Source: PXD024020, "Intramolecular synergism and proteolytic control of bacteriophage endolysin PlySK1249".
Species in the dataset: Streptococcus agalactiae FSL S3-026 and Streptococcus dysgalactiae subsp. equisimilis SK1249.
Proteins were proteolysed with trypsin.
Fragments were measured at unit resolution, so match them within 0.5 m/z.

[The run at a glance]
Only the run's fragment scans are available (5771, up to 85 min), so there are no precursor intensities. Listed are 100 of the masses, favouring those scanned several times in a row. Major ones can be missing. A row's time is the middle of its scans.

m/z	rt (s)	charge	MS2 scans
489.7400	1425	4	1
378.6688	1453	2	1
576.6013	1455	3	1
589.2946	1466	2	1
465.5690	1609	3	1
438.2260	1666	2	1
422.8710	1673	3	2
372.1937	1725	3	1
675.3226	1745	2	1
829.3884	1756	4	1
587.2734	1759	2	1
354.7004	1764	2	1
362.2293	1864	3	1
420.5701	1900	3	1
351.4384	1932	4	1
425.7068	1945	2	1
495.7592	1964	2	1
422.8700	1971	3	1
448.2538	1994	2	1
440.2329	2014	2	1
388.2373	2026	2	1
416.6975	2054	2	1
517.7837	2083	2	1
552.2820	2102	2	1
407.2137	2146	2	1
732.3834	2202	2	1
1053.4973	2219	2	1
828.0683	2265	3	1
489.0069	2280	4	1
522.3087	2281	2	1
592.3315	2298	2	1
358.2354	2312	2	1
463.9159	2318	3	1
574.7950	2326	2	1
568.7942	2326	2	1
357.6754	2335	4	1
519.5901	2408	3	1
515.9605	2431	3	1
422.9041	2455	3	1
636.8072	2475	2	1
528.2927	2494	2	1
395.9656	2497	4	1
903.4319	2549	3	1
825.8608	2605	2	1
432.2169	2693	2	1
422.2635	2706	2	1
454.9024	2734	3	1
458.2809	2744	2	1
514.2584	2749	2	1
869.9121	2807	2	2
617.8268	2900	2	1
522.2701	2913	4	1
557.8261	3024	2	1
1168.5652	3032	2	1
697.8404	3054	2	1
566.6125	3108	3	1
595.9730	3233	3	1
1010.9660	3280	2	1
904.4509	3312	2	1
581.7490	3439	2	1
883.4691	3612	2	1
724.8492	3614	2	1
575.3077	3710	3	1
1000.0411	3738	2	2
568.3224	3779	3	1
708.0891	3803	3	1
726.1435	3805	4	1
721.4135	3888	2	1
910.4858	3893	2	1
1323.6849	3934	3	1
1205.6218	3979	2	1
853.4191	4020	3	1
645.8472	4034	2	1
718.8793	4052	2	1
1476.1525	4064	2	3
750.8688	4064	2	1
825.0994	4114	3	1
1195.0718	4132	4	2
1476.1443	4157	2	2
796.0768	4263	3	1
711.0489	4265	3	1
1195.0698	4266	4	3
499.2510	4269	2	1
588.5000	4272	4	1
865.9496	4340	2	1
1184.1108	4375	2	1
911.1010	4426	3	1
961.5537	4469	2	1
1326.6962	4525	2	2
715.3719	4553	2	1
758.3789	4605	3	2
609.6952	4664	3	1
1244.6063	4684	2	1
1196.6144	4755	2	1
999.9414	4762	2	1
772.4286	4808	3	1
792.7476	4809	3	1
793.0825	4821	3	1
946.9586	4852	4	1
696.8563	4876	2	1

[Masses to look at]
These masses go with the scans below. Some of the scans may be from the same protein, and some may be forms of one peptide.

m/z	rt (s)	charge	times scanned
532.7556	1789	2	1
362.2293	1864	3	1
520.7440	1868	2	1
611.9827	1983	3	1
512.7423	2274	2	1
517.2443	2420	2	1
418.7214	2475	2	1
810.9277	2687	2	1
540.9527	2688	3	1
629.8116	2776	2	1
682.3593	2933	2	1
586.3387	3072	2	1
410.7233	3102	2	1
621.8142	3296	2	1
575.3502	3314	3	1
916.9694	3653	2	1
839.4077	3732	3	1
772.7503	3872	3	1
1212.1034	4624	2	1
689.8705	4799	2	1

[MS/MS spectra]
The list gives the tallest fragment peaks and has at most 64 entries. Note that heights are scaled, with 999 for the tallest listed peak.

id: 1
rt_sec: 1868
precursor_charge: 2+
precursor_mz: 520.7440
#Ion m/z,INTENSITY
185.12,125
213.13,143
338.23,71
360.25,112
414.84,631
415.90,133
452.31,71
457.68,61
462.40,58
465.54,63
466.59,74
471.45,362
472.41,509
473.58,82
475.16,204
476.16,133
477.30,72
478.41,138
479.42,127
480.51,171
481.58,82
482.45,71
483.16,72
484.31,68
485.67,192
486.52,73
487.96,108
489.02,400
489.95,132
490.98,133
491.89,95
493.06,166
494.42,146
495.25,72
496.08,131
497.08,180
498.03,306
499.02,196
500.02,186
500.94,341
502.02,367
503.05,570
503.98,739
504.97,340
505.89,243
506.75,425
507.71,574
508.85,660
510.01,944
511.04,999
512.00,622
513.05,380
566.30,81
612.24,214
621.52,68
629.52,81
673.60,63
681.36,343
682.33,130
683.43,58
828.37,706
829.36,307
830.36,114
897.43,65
Potential peptides:
- VLM[Oxidation]DNNYR - 99%
Peaks accounted for:
a2: 185.12
b2: 213.13
y2: 338.23
b3: 360.25
y6++: 414.84
y3: 452.31
y7-H2O++: 462.40
y7++: 471.45
b4: 475.16
y4: 566.30
y5: 681.36
y5 13C: 682.33
y6: 828.37
y6 13C: 829.36

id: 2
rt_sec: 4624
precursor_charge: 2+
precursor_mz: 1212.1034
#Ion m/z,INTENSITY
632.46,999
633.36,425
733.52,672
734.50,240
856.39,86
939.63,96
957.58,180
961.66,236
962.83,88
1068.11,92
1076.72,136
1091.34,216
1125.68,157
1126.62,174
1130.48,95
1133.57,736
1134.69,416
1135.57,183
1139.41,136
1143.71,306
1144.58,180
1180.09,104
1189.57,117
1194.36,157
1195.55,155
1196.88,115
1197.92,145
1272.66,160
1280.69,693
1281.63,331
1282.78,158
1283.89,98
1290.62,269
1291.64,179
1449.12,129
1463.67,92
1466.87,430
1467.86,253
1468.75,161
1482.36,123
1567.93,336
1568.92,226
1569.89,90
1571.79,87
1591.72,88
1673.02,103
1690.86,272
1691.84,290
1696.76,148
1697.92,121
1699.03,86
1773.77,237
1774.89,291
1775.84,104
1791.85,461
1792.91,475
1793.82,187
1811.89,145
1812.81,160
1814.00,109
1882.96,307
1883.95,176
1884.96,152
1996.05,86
Potential peptides:
- IEGQIADETWFGDEVTPQLFK - 90%
Peaks accounted for:
y5: 632.46
y5 13C: 633.36
y6: 733.52
y6 13C: 734.50
b8: 856.39
b9-H2O: 939.63
b9: 957.58
y8: 961.66
y8 13C: 962.83
y9: 1076.72
y19++: 1091.34
b10-H2O: 1125.68
b10-NH3: 1126.62
y10: 1133.57
y10 13C: 1134.69
b10: 1143.71
b10 13C: 1144.58
b11-H2O: 1272.66
y11: 1280.69
y11 13C: 1281.63
b11: 1290.62
b11 13C: 1291.64
y12: 1466.87
y12 13C: 1467.86
y13: 1567.93
y13 13C: 1568.92
b14: 1591.72
b15: 1690.86
b15 13C: 1691.84
y14: 1696.76
y14 13C: 1697.92
b16-NH3: 1774.89
b16-NH3 13C: 1775.84
b16: 1791.85
b16 13C: 1792.91
y15: 1811.89
y15 13C: 1812.81
y16: 1882.96
y16 13C: 1883.95
y17: 1996.05

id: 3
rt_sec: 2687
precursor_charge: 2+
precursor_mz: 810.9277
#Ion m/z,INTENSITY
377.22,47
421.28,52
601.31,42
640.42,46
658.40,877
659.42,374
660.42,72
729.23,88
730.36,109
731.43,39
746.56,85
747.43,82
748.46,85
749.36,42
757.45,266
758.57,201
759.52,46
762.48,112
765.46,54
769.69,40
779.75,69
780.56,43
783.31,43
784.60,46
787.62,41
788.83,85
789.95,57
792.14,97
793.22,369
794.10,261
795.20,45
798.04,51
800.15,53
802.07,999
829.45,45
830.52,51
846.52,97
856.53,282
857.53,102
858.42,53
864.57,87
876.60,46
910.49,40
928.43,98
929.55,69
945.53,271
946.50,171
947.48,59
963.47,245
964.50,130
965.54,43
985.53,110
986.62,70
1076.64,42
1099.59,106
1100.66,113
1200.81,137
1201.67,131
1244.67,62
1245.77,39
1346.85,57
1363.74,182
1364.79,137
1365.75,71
Potential peptides:
- EKYTNEVVPALTEK - 99%
Peaks accounted for:
y3: 377.22
b3: 421.28
y6-H2O: 640.42
y6: 658.40
y6 13C: 659.42
y13++: 746.56
b6-NH3: 748.46
b6-NH3 13C: 749.36
y7: 757.45
b6: 765.46
parent-H2O++: 802.07
y8: 856.53
y8 13C: 857.53
b8-H2O: 945.53
b8: 963.47
b8 13C: 964.50
y9: 985.53
y9 13C: 986.62
y10: 1099.59
y11: 1200.81
y11 13C: 1201.67
b11: 1244.67
b11 13C: 1245.77
y12: 1363.74
y12 13C: 1364.79

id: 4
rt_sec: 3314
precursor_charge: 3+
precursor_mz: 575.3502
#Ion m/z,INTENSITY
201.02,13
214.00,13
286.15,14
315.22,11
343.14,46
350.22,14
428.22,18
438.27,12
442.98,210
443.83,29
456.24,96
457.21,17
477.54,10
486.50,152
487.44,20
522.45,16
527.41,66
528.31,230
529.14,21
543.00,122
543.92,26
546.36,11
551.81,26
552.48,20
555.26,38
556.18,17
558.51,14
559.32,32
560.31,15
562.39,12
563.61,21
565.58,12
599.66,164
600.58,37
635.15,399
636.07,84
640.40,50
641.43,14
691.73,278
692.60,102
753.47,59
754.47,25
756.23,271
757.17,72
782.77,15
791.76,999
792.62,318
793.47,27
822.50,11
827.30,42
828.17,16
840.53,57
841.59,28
Potential peptides:
- AAAELALISGQKPLITK - 99%
Peaks accounted for:
b4: 343.14
y8++: 442.98
b5: 456.24
b5 13C: 457.21
y9++: 486.50
b6: 527.41
y15+++: 528.31
y10++: 543.00
y11++: 599.66
y12++: 635.15
b7: 640.40
b7 13C: 641.43
y13++: 691.73
b8: 753.47
b8 13C: 754.47
y14++: 756.23
y15++: 791.76
y16++: 827.30
b9: 840.53
b9 13C: 841.59

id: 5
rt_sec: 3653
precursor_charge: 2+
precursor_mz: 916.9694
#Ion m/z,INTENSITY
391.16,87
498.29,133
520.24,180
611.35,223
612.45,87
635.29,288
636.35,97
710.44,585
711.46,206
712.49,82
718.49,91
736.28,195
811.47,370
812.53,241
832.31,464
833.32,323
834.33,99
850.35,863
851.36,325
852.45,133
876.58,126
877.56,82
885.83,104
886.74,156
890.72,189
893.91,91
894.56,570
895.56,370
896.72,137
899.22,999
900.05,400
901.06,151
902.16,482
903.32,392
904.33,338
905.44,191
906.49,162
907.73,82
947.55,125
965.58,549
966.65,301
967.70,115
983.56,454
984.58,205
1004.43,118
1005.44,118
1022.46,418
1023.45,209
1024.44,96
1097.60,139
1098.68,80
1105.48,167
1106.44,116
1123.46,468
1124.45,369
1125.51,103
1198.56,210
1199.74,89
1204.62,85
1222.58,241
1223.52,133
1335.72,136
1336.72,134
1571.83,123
Potential peptides:
- GLDIVIVTTANTDEESR - 99%
Peaks accounted for:
y3: 391.16
b5: 498.29
y4: 520.24
b6: 611.35
b6 13C: 612.45
y5: 635.29
y5 13C: 636.35
b7: 710.44
b7 13C: 711.46
y6: 736.28
b8: 811.47
b8 13C: 812.53
y7-H2O or y15++: 832.31
y7: 850.35
y7 13C: 851.36
b9-H2O: 894.56
b9-H2O 13C: 895.56
b10-H2O: 965.58
b10-H2O 13C: 966.65
b10: 983.56
b10 13C: 984.58
y9-H2O: 1004.43
y9: 1022.46
y9 13C: 1023.45
b11: 1097.60
b11 13C: 1098.68
y10-H2O: 1105.48
y10: 1123.46
y10 13C: 1124.45
b12: 1198.56
b12 13C: 1199.74
y11: 1222.58
y11 13C: 1223.52
y12: 1335.72
y12 13C: 1336.72
b15: 1571.83

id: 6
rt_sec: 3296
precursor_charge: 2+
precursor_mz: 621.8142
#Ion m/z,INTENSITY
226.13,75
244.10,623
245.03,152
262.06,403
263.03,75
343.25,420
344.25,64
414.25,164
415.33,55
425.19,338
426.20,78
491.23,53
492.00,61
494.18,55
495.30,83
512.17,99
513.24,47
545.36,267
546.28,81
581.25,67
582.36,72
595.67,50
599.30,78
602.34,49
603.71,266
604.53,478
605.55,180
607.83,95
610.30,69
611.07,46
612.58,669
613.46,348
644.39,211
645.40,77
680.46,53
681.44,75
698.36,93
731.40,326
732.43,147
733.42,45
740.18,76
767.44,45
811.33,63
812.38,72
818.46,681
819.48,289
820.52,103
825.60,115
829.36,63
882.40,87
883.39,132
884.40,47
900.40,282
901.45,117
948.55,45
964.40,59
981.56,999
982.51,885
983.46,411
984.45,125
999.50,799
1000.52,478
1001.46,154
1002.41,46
Potential peptides:
- FNYSSVMAVPK - 99%
Peaks accounted for:
y2-H2O: 226.13
y2 or b2-H2O: 244.10
b2: 262.06
y3: 343.25
y4: 414.25
y4 13C: 415.33
b3: 425.19
b3 13C: 426.20
y9++: 491.23
b4-H2O: 494.18
b4-NH3: 495.30
b4: 512.17
y5: 545.36
y5 13C: 546.28
b5-H2O: 581.25
b5-NH3: 582.36
b5: 599.30
parent-H2O++: 612.58
y6: 644.39
y6 13C: 645.40
b6-H2O: 680.46
b6-NH3: 681.44
b6: 698.36
y7: 731.40
y7 13C: 732.43
b7-H2O: 811.33
b7-NH3: 812.38
y8: 818.46
y8 13C: 819.48
b7: 829.36
b8-H2O: 882.40
b8-NH3: 883.39
b8-NH3 13C: 884.40
b8: 900.40
b8 13C: 901.45
y9-NH3: 964.40
y9: 981.56
b9: 999.50
b9 13C: 1000.52

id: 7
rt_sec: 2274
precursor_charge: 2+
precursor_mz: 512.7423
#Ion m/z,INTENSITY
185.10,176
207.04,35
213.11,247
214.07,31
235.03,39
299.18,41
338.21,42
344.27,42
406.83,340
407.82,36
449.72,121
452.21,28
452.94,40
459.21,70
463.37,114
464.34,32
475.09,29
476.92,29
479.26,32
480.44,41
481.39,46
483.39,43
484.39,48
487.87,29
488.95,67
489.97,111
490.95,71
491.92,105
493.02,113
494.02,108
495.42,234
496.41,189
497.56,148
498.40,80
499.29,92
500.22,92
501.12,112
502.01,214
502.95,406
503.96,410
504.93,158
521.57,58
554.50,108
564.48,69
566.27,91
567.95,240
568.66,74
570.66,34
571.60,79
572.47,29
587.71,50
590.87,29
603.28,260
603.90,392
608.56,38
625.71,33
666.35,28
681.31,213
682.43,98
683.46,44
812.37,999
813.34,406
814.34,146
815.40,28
Against scan 1, the neutral mass is about 16.00 Da lighter. The peaks in common include scan 1's b2, y2, y3, y4 and y5. Shifted by that mass, divided by the ion's charge: scan 1's b3 to 344.27, b4 to 459.21, y6 to 812.37, y6++ to 406.83, y7++ to 463.37.
Potential peptides:
- VLMDNNYR - 90%
Peaks accounted for:
a2: 185.10
b2: 213.11
y2: 338.21
b3: 344.27
y6++: 406.83
y3: 452.21
b4: 459.21
y7++: 463.37
parent-H2O++: 503.96
y4: 566.27
y5: 681.31
y5 13C: 682.43
y6: 812.37
y6 13C: 813.34

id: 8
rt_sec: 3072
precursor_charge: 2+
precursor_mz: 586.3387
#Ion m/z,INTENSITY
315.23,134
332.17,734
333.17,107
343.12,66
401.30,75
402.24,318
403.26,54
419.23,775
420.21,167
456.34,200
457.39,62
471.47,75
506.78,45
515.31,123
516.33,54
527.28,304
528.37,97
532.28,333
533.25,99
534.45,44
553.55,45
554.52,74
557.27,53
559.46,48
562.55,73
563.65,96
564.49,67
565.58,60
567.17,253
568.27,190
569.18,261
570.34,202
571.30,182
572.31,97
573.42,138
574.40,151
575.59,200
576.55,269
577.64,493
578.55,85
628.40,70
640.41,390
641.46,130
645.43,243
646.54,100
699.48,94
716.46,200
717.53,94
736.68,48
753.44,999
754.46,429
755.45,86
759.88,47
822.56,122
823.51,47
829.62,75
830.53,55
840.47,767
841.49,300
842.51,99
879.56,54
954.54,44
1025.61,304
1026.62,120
Relative to scan 4, the neutral mass is about 552.37 Da lighter. Shared peaks include that scan's b4, b5, b6, b7, b8 and b9.
Potential peptides:
- AAAELALISGQK - 99%
Peaks accounted for:
a4 or y3-NH3: 315.23
y3: 332.17
b4: 343.12
y4-H2O: 401.30
y4-NH3: 402.24
y4-NH3 13C: 403.26
y4: 419.23
y4 13C: 420.21
b5: 456.34
b5 13C: 457.39
y5-NH3 or y10++: 515.31
b6: 527.28
b6 13C: 528.37
y5: 532.28
y5 13C: 533.25
parent-H2O++: 577.64
y6-NH3: 628.40
b7: 640.41
b7 13C: 641.46
y6: 645.43
y6 13C: 646.54
y7: 716.46
y7 13C: 717.53
b8: 753.44
b8 13C: 754.46
b9-H2O: 822.56
b9-H2O 13C: 823.51
y8: 829.62
b9: 840.47
b9 13C: 841.49
b10-H2O: 879.56
b11: 1025.61
b11 13C: 1026.62

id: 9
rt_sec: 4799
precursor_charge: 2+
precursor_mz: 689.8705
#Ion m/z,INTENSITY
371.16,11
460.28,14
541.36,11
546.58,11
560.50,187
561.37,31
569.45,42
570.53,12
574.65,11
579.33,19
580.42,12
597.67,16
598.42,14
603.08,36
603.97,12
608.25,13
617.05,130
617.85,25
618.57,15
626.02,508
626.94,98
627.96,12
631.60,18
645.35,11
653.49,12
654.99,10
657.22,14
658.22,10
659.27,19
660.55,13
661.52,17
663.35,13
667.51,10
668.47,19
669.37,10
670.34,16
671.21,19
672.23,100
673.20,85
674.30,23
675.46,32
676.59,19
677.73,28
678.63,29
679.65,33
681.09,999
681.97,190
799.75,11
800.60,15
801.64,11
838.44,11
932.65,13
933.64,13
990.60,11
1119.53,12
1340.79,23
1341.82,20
Potential peptides: no reliable match

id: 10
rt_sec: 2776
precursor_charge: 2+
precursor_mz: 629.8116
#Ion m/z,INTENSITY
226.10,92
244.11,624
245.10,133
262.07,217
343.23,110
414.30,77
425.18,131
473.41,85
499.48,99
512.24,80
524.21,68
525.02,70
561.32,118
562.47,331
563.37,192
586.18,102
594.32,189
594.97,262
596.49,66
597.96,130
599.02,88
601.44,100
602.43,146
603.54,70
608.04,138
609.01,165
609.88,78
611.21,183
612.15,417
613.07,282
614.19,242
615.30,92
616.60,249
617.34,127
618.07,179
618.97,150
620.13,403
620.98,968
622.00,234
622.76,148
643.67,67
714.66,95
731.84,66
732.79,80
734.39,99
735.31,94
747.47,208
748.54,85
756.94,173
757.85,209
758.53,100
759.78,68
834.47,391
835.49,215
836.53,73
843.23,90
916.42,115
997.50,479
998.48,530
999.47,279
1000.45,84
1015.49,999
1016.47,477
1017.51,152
Compared with scan 6, this peptide measures about 15.99 Da heavier. Recurring here: that scan's b2, b3, b4, y3 and y4. Moved by the same mass: that scan's b8 to 916.42, b9 to 1015.49, y5 to 561.32, y7 to 747.47, y8 to 834.47.
Potential peptides:
- FNYSSVM[Oxidation]AVPK - 99%
Peaks accounted for:
y2-H2O: 226.10
y2 or b2-H2O: 244.11
b2: 262.07
y3: 343.23
y4: 414.30
b3: 425.18
y9++: 499.48
b4: 512.24
y5: 561.32
parent-H2O++: 620.98
y7: 747.47
y7 13C: 748.54
y8: 834.47
y8 13C: 835.49
b8: 916.42
y9: 997.50
b9-NH3: 998.48
b9-NH3 13C: 999.47
b9: 1015.49
b9 13C: 1016.47

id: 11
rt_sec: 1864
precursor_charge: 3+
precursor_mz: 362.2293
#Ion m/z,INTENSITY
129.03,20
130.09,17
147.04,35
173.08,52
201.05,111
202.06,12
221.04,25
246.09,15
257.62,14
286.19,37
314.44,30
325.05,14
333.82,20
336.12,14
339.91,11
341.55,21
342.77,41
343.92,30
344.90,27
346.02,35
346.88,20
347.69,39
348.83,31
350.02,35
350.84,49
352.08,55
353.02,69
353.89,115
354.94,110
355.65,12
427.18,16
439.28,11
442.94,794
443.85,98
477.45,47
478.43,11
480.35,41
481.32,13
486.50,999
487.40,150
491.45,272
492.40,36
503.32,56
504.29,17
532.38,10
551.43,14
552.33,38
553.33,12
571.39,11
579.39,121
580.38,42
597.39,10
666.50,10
Against scan 4, this peptide measures about 639.36 Da lighter. The peaks in common include that scan's y8++ and y9++. Moved by the same mass: that scan's b9 to 201.05 (b2 here).
Potential peptides:
- ISGQKPLITK - 98%
Peaks accounted for:
y1: 147.04
a2: 173.08
b2: 201.05
y5++: 286.19
b7-H2O++: 353.89
y8++: 442.94
y9++: 486.50

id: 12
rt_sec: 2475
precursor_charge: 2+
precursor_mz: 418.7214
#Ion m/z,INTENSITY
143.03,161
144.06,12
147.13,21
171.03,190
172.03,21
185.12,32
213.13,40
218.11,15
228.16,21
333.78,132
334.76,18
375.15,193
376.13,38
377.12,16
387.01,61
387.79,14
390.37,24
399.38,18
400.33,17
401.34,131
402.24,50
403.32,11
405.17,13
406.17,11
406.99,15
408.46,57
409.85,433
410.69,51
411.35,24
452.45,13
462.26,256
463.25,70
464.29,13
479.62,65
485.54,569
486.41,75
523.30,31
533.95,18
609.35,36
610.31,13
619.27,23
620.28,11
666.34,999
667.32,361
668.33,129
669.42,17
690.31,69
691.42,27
Potential peptides:
- GLGM[Oxidation]PFAK - 99%
Peaks accounted for:
a2: 143.03
y1: 147.13
b2: 171.03
b3: 228.16
y6++: 333.78
b4: 375.15
b4 13C: 376.13
y7++: 390.37
parent-H2O++: 409.85
y4: 462.26
y4 13C: 463.25
y5: 609.35
y5 13C: 610.31
b6: 619.27
b6 13C: 620.28
y6: 666.34
y6 13C: 667.32
b7: 690.31
b7 13C: 691.42

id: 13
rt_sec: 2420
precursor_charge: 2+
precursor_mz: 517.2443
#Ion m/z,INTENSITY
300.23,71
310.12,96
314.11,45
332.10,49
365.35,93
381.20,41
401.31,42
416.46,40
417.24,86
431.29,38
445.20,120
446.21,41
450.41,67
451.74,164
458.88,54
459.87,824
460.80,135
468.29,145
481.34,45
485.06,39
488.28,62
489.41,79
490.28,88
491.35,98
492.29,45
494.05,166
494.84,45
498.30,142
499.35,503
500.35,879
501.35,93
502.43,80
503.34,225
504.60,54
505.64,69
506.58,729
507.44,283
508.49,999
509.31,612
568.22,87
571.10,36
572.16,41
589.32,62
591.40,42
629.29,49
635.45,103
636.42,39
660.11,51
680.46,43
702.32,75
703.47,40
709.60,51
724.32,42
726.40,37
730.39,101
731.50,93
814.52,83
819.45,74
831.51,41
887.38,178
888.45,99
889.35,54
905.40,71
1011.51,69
Potential peptides: no reliable match

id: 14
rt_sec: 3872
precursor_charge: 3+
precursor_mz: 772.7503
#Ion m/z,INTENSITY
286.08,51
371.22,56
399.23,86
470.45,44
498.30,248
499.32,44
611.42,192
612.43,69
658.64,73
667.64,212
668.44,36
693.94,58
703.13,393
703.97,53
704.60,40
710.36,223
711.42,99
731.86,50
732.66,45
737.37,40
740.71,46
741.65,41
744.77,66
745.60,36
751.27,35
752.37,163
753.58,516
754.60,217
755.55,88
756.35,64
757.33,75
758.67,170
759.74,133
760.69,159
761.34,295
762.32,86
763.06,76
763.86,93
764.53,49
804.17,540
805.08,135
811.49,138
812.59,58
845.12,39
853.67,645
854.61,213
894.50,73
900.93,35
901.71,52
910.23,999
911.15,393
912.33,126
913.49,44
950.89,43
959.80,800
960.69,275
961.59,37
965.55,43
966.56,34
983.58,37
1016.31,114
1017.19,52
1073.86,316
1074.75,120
Compared with scan 5, this peptide measures about 483.30 Da heavier. Recurring here: scan 5's b5, b6, b7, b8 and b10.
Potential peptides:
- GLDIVIVTTANTDEESRELLK - 99%
Peaks accounted for:
b3: 286.08
b4: 399.23
b5: 498.30
b5 13C: 499.32
b6: 611.42
b6 13C: 612.43
y11++: 667.64
y12++: 703.13
b7: 710.36
b7 13C: 711.42
y13++: 753.58
y14++: 804.17
b8: 811.49
b8 13C: 812.59
y15++: 853.67
b9-H2O: 894.50
y16++: 910.23
y17++: 959.80
b10-H2O: 965.55
b10-H2O 13C: 966.56
b10: 983.58
y18++: 1016.31
y19++: 1073.86

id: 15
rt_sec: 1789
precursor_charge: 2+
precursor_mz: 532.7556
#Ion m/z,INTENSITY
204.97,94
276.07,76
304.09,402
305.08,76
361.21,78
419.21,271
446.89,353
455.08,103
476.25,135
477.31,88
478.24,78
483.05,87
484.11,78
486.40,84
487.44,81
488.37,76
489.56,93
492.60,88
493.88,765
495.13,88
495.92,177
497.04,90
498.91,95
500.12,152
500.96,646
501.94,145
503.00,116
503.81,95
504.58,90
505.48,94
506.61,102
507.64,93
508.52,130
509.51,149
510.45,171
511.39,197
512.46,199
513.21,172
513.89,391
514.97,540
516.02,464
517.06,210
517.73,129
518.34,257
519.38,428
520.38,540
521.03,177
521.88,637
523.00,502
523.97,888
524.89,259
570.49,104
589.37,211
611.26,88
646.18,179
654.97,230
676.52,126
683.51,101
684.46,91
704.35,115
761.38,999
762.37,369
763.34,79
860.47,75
Potential peptides:
- M[Oxidation]GVGDAVSNAK - 99%
Peaks accounted for:
b2: 204.97
a3: 276.07
b3: 304.09
b4: 361.21
y4: 419.21
b5: 476.25
y5: 518.34
parent-H2O++: 523.97
y6: 589.37
y7: 704.35
y8: 761.38
y8 13C: 762.37
y9: 860.47

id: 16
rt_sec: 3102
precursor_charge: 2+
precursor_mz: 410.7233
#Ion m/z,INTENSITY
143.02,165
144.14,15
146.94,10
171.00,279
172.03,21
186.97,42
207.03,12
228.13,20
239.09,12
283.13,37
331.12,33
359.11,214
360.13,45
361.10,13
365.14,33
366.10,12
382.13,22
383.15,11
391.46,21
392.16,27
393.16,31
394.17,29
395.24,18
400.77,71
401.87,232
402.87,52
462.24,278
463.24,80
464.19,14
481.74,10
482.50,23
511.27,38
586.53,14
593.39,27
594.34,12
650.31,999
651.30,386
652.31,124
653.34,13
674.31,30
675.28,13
Against scan 12, this peptide measures about 16.00 Da lighter. Shared peaks include scan 12's b2 and y4. Shifted by that mass, divided by the ion's charge: that scan's b4 to 359.11, b7 to 674.31, y5 to 593.39, y6 to 650.31, y7++ to 382.13.
Potential peptides:
- GLGMPFAK - 99%
Peaks accounted for:
a2: 143.02
b2: 171.00
a4: 331.12
b4: 359.11
b4 13C: 360.13
y3: 365.14
y7++: 382.13
parent-H2O++: 401.87
y4: 462.24
y4 13C: 463.24
y5: 593.39
y5 13C: 594.34
y6: 650.31
y6 13C: 651.30
b7: 674.31
b7 13C: 675.28

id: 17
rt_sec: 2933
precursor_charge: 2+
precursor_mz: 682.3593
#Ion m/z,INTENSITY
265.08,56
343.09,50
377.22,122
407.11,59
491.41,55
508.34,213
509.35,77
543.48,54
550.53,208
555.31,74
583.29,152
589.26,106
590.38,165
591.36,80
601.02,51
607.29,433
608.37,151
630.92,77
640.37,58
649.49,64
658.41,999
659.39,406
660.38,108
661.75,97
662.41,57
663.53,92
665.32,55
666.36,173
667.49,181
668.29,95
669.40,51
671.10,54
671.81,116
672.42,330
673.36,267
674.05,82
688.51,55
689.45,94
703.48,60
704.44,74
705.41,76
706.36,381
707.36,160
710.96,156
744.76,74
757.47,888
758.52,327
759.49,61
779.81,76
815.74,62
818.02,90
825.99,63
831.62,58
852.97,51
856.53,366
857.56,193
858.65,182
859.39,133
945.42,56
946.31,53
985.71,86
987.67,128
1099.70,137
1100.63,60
Compared with scan 3, the neutral mass is about 257.14 Da lighter. The peaks in common include that scan's y3, y6, y7, y8, y9 and y10. Moved by the same mass: that scan's b6 to 508.34 (b4 here), b8 to 706.36 (b6 here), b11 to 987.67 (b9 here).
Potential peptides:
- YTNEVVPALTEK - 99%
Peaks accounted for:
b2: 265.08
y3: 377.22
b4: 508.34
b4 13C: 509.35
y10++: 550.53
b5-H2O: 589.26
b5-NH3: 590.38
b5-NH3 13C: 591.36
y11++: 601.02
b5: 607.29
b5 13C: 608.37
y6-H2O: 640.37
y6: 658.41
y6 13C: 659.39
b6: 706.36
b6 13C: 707.36
y7: 757.47
y7 13C: 758.52
y8: 856.53
y8 13C: 857.56
y9: 985.71
b9: 987.67
y10: 1099.70
y10 13C: 1100.63

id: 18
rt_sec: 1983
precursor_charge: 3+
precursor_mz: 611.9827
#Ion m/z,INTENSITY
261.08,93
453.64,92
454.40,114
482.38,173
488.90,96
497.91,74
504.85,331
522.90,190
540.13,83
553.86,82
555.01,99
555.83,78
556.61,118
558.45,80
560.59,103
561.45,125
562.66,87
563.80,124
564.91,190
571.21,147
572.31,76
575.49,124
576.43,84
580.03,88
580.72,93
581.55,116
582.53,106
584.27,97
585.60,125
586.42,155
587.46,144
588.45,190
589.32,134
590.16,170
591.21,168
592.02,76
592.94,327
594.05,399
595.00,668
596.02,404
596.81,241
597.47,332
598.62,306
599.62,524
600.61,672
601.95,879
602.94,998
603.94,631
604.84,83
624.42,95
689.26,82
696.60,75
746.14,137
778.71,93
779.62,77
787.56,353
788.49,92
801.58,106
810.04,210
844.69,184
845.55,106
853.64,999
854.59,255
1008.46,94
Potential peptides:
- KSQIEKPGGYNELENK - 99%
Peaks accounted for:
y2: 261.08
y13+++: 497.91
b5: 586.42
b11-H2O++: 592.94
b11++: 601.95
y12++: 689.26
b6-H2O: 696.60
y13++ or y6: 746.14
b14++: 787.56
y14++: 810.04
b15++ or y15-H2O++: 844.69
y15++: 853.64

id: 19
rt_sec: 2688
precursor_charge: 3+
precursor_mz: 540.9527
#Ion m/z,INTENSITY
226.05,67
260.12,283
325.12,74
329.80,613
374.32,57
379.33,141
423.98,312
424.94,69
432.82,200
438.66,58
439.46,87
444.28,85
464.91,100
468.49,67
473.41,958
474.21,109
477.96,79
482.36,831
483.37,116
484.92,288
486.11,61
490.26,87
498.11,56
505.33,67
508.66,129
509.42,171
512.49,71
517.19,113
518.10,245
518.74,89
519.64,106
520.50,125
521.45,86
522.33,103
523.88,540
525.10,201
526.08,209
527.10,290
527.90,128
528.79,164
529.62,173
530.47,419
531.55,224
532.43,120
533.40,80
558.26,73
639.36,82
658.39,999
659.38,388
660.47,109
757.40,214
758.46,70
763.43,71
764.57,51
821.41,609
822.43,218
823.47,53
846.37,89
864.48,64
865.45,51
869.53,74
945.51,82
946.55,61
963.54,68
Same neutral mass as scan 3, in a different charge state and at about the same time. Recurring here: that scan's b8, y6 and y7.
Potential peptides:
- EKYTNEVVPALTEK - 90%
Peaks accounted for:
y6++: 329.80
y7++: 379.33
b7-H2O++: 423.98
b7++: 432.82
b8++: 482.36
y4: 490.26
y13+++: 498.11
b4-NH3: 505.33
b4: 522.33
y6: 658.39
y6 13C: 659.38
y7: 757.40
y7 13C: 758.46
b7-H2O: 846.37
b7: 864.48
b8-H2O: 945.51
b8-H2O 13C: 946.55
b8: 963.54

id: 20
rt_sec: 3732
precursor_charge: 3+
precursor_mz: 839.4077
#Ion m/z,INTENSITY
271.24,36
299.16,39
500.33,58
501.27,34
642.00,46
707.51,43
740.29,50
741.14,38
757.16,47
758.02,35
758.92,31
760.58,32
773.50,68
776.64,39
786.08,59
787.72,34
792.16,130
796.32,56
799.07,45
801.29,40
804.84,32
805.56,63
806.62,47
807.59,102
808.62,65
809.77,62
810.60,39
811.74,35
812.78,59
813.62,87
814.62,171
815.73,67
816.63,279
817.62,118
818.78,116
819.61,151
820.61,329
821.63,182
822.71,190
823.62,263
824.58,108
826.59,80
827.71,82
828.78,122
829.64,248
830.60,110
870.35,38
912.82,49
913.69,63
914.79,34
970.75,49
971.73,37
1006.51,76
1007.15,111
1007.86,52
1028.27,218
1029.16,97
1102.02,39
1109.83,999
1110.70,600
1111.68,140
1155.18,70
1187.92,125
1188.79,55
Potential peptides:
- AAGVYDNSIIVMYGDHYGISNTR - 90%
Peaks accounted for:
b4: 299.16
y12++: 707.51
y21+++: 792.16
y14++: 813.62
y16++: 913.69
y17++: 970.75
y18++: 1028.27
y19++: 1109.83
y21++: 1187.92

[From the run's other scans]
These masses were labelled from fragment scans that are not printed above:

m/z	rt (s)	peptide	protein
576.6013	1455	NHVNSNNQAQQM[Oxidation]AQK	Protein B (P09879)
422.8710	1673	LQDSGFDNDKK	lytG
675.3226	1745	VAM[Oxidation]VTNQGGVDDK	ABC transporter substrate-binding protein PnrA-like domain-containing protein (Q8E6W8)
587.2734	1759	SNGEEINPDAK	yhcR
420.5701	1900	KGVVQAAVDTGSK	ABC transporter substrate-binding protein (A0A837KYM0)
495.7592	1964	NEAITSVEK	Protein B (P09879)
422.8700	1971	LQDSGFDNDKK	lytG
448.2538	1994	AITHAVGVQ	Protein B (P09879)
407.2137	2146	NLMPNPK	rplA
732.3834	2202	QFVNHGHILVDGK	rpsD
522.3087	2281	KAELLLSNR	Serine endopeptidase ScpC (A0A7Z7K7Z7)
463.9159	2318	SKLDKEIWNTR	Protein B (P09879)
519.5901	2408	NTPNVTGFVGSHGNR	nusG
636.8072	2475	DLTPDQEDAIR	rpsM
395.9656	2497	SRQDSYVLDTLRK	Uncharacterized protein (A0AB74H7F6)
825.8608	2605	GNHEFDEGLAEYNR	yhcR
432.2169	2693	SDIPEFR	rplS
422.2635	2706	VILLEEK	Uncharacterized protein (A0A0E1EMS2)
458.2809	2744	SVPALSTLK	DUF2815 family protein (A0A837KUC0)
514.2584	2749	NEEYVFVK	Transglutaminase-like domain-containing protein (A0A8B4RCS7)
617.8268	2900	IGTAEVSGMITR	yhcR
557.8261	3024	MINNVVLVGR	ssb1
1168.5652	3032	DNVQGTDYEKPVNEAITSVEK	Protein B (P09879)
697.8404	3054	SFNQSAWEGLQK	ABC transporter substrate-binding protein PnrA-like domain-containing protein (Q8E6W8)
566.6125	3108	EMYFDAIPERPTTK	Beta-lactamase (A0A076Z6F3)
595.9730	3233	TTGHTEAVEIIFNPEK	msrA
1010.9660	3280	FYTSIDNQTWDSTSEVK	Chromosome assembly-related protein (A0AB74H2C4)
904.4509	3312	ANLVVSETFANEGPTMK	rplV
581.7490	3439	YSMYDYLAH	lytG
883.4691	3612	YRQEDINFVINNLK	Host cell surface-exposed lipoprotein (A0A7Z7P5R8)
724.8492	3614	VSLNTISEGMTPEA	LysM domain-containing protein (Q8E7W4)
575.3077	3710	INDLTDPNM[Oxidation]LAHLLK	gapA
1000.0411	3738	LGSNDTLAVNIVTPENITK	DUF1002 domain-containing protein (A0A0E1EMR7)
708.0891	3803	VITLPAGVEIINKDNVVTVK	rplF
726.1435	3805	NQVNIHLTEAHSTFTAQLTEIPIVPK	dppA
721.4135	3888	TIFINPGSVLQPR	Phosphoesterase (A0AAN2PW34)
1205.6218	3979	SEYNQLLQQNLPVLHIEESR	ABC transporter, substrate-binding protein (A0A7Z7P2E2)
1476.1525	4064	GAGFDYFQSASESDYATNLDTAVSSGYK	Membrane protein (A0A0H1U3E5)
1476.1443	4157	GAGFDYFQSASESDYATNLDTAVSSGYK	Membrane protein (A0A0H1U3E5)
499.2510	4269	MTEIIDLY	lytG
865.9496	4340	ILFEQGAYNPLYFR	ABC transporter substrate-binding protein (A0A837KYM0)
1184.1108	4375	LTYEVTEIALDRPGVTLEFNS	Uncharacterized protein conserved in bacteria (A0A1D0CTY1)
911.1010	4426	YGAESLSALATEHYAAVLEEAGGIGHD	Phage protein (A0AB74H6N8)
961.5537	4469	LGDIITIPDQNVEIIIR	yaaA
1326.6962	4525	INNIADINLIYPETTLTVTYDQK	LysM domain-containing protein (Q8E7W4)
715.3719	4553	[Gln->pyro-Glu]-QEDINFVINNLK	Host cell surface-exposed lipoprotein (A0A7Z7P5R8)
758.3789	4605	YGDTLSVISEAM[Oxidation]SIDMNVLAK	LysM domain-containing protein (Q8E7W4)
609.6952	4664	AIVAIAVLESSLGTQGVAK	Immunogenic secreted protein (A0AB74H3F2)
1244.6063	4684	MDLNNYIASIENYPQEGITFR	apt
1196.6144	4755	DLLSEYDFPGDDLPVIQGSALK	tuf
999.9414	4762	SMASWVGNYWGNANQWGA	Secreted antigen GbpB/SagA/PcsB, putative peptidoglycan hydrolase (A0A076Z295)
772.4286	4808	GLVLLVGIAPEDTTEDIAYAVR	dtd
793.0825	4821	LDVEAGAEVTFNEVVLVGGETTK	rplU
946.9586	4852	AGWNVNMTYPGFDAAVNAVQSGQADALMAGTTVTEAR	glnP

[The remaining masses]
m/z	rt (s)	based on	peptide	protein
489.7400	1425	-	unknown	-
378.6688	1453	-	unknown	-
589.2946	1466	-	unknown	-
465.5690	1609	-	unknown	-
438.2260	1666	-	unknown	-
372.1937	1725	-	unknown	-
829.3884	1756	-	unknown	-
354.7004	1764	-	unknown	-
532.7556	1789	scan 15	M[Oxidation]GVGDAVSNAK	rplE
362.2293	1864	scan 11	ISGQKPLITK	rplE
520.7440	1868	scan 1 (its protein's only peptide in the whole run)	VLM[Oxidation]DNNYR	Surface protein (A0A0H1VXH6) (rests on one peptide)
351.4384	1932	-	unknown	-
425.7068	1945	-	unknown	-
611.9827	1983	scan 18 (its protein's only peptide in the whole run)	KSQIEKPGGYNELENK	Lipoprotein (A0AAW3HV95) (rests on one peptide)
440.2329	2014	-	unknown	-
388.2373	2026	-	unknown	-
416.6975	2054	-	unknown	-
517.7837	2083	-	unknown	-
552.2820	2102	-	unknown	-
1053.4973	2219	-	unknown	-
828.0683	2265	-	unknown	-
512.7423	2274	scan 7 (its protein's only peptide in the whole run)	VLMDNNYR	Surface protein (A0A0H1VXH6) (rests on one peptide)
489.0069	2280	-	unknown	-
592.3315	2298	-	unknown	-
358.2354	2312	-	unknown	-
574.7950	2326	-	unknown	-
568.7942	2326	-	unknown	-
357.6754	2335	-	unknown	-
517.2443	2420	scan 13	unknown	-
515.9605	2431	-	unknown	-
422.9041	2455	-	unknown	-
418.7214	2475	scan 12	GLGM[Oxidation]PFAK	rplE
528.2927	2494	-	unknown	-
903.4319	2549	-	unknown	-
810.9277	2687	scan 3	EKYTNEVVPALTEK	rplE
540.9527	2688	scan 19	EKYTNEVVPALTEK	rplE
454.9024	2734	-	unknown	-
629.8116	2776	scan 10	FNYSSVM[Oxidation]AVPK	rplE
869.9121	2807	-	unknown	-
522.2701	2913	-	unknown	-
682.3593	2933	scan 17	YTNEVVPALTEK	rplE
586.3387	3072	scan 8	AAAELALISGQK	rplE
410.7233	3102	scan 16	GLGMPFAK	rplE
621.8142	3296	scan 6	FNYSSVMAVPK	rplE
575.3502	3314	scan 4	AAAELALISGQKPLITK	rplE
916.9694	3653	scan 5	GLDIVIVTTANTDEESR	rplE
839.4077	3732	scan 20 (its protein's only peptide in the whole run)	AAGVYDNSIIVMYGDHYGISNTR	Alkaline phosphatase (A0AAP6X387) (rests on one peptide)
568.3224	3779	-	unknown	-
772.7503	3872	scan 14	GLDIVIVTTANTDEESRELLK	rplE
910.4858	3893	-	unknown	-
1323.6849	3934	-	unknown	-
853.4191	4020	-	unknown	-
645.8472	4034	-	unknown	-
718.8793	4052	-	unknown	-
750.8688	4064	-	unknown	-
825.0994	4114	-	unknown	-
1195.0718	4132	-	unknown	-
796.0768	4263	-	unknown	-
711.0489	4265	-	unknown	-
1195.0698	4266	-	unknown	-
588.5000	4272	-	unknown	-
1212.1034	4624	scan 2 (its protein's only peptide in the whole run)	IEGQIADETWFGDEVTPQLFK	ATP-dependent Clp protease proteolytic subunit (A0AB74H582) (rests on one peptide)
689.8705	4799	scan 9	unknown	-
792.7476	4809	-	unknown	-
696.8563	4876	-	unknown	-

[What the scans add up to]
- Scans 3, 4, 5, 6, 8, 10, 11, 12, 14, 15, 16, 17 and 19: 10 peptides of Large ribosomal subunit protein uL5 (rplE, Q8E7S9). These scans cover residues 7-31, 39-49, 54-70 and 152-180 of its 180 residues.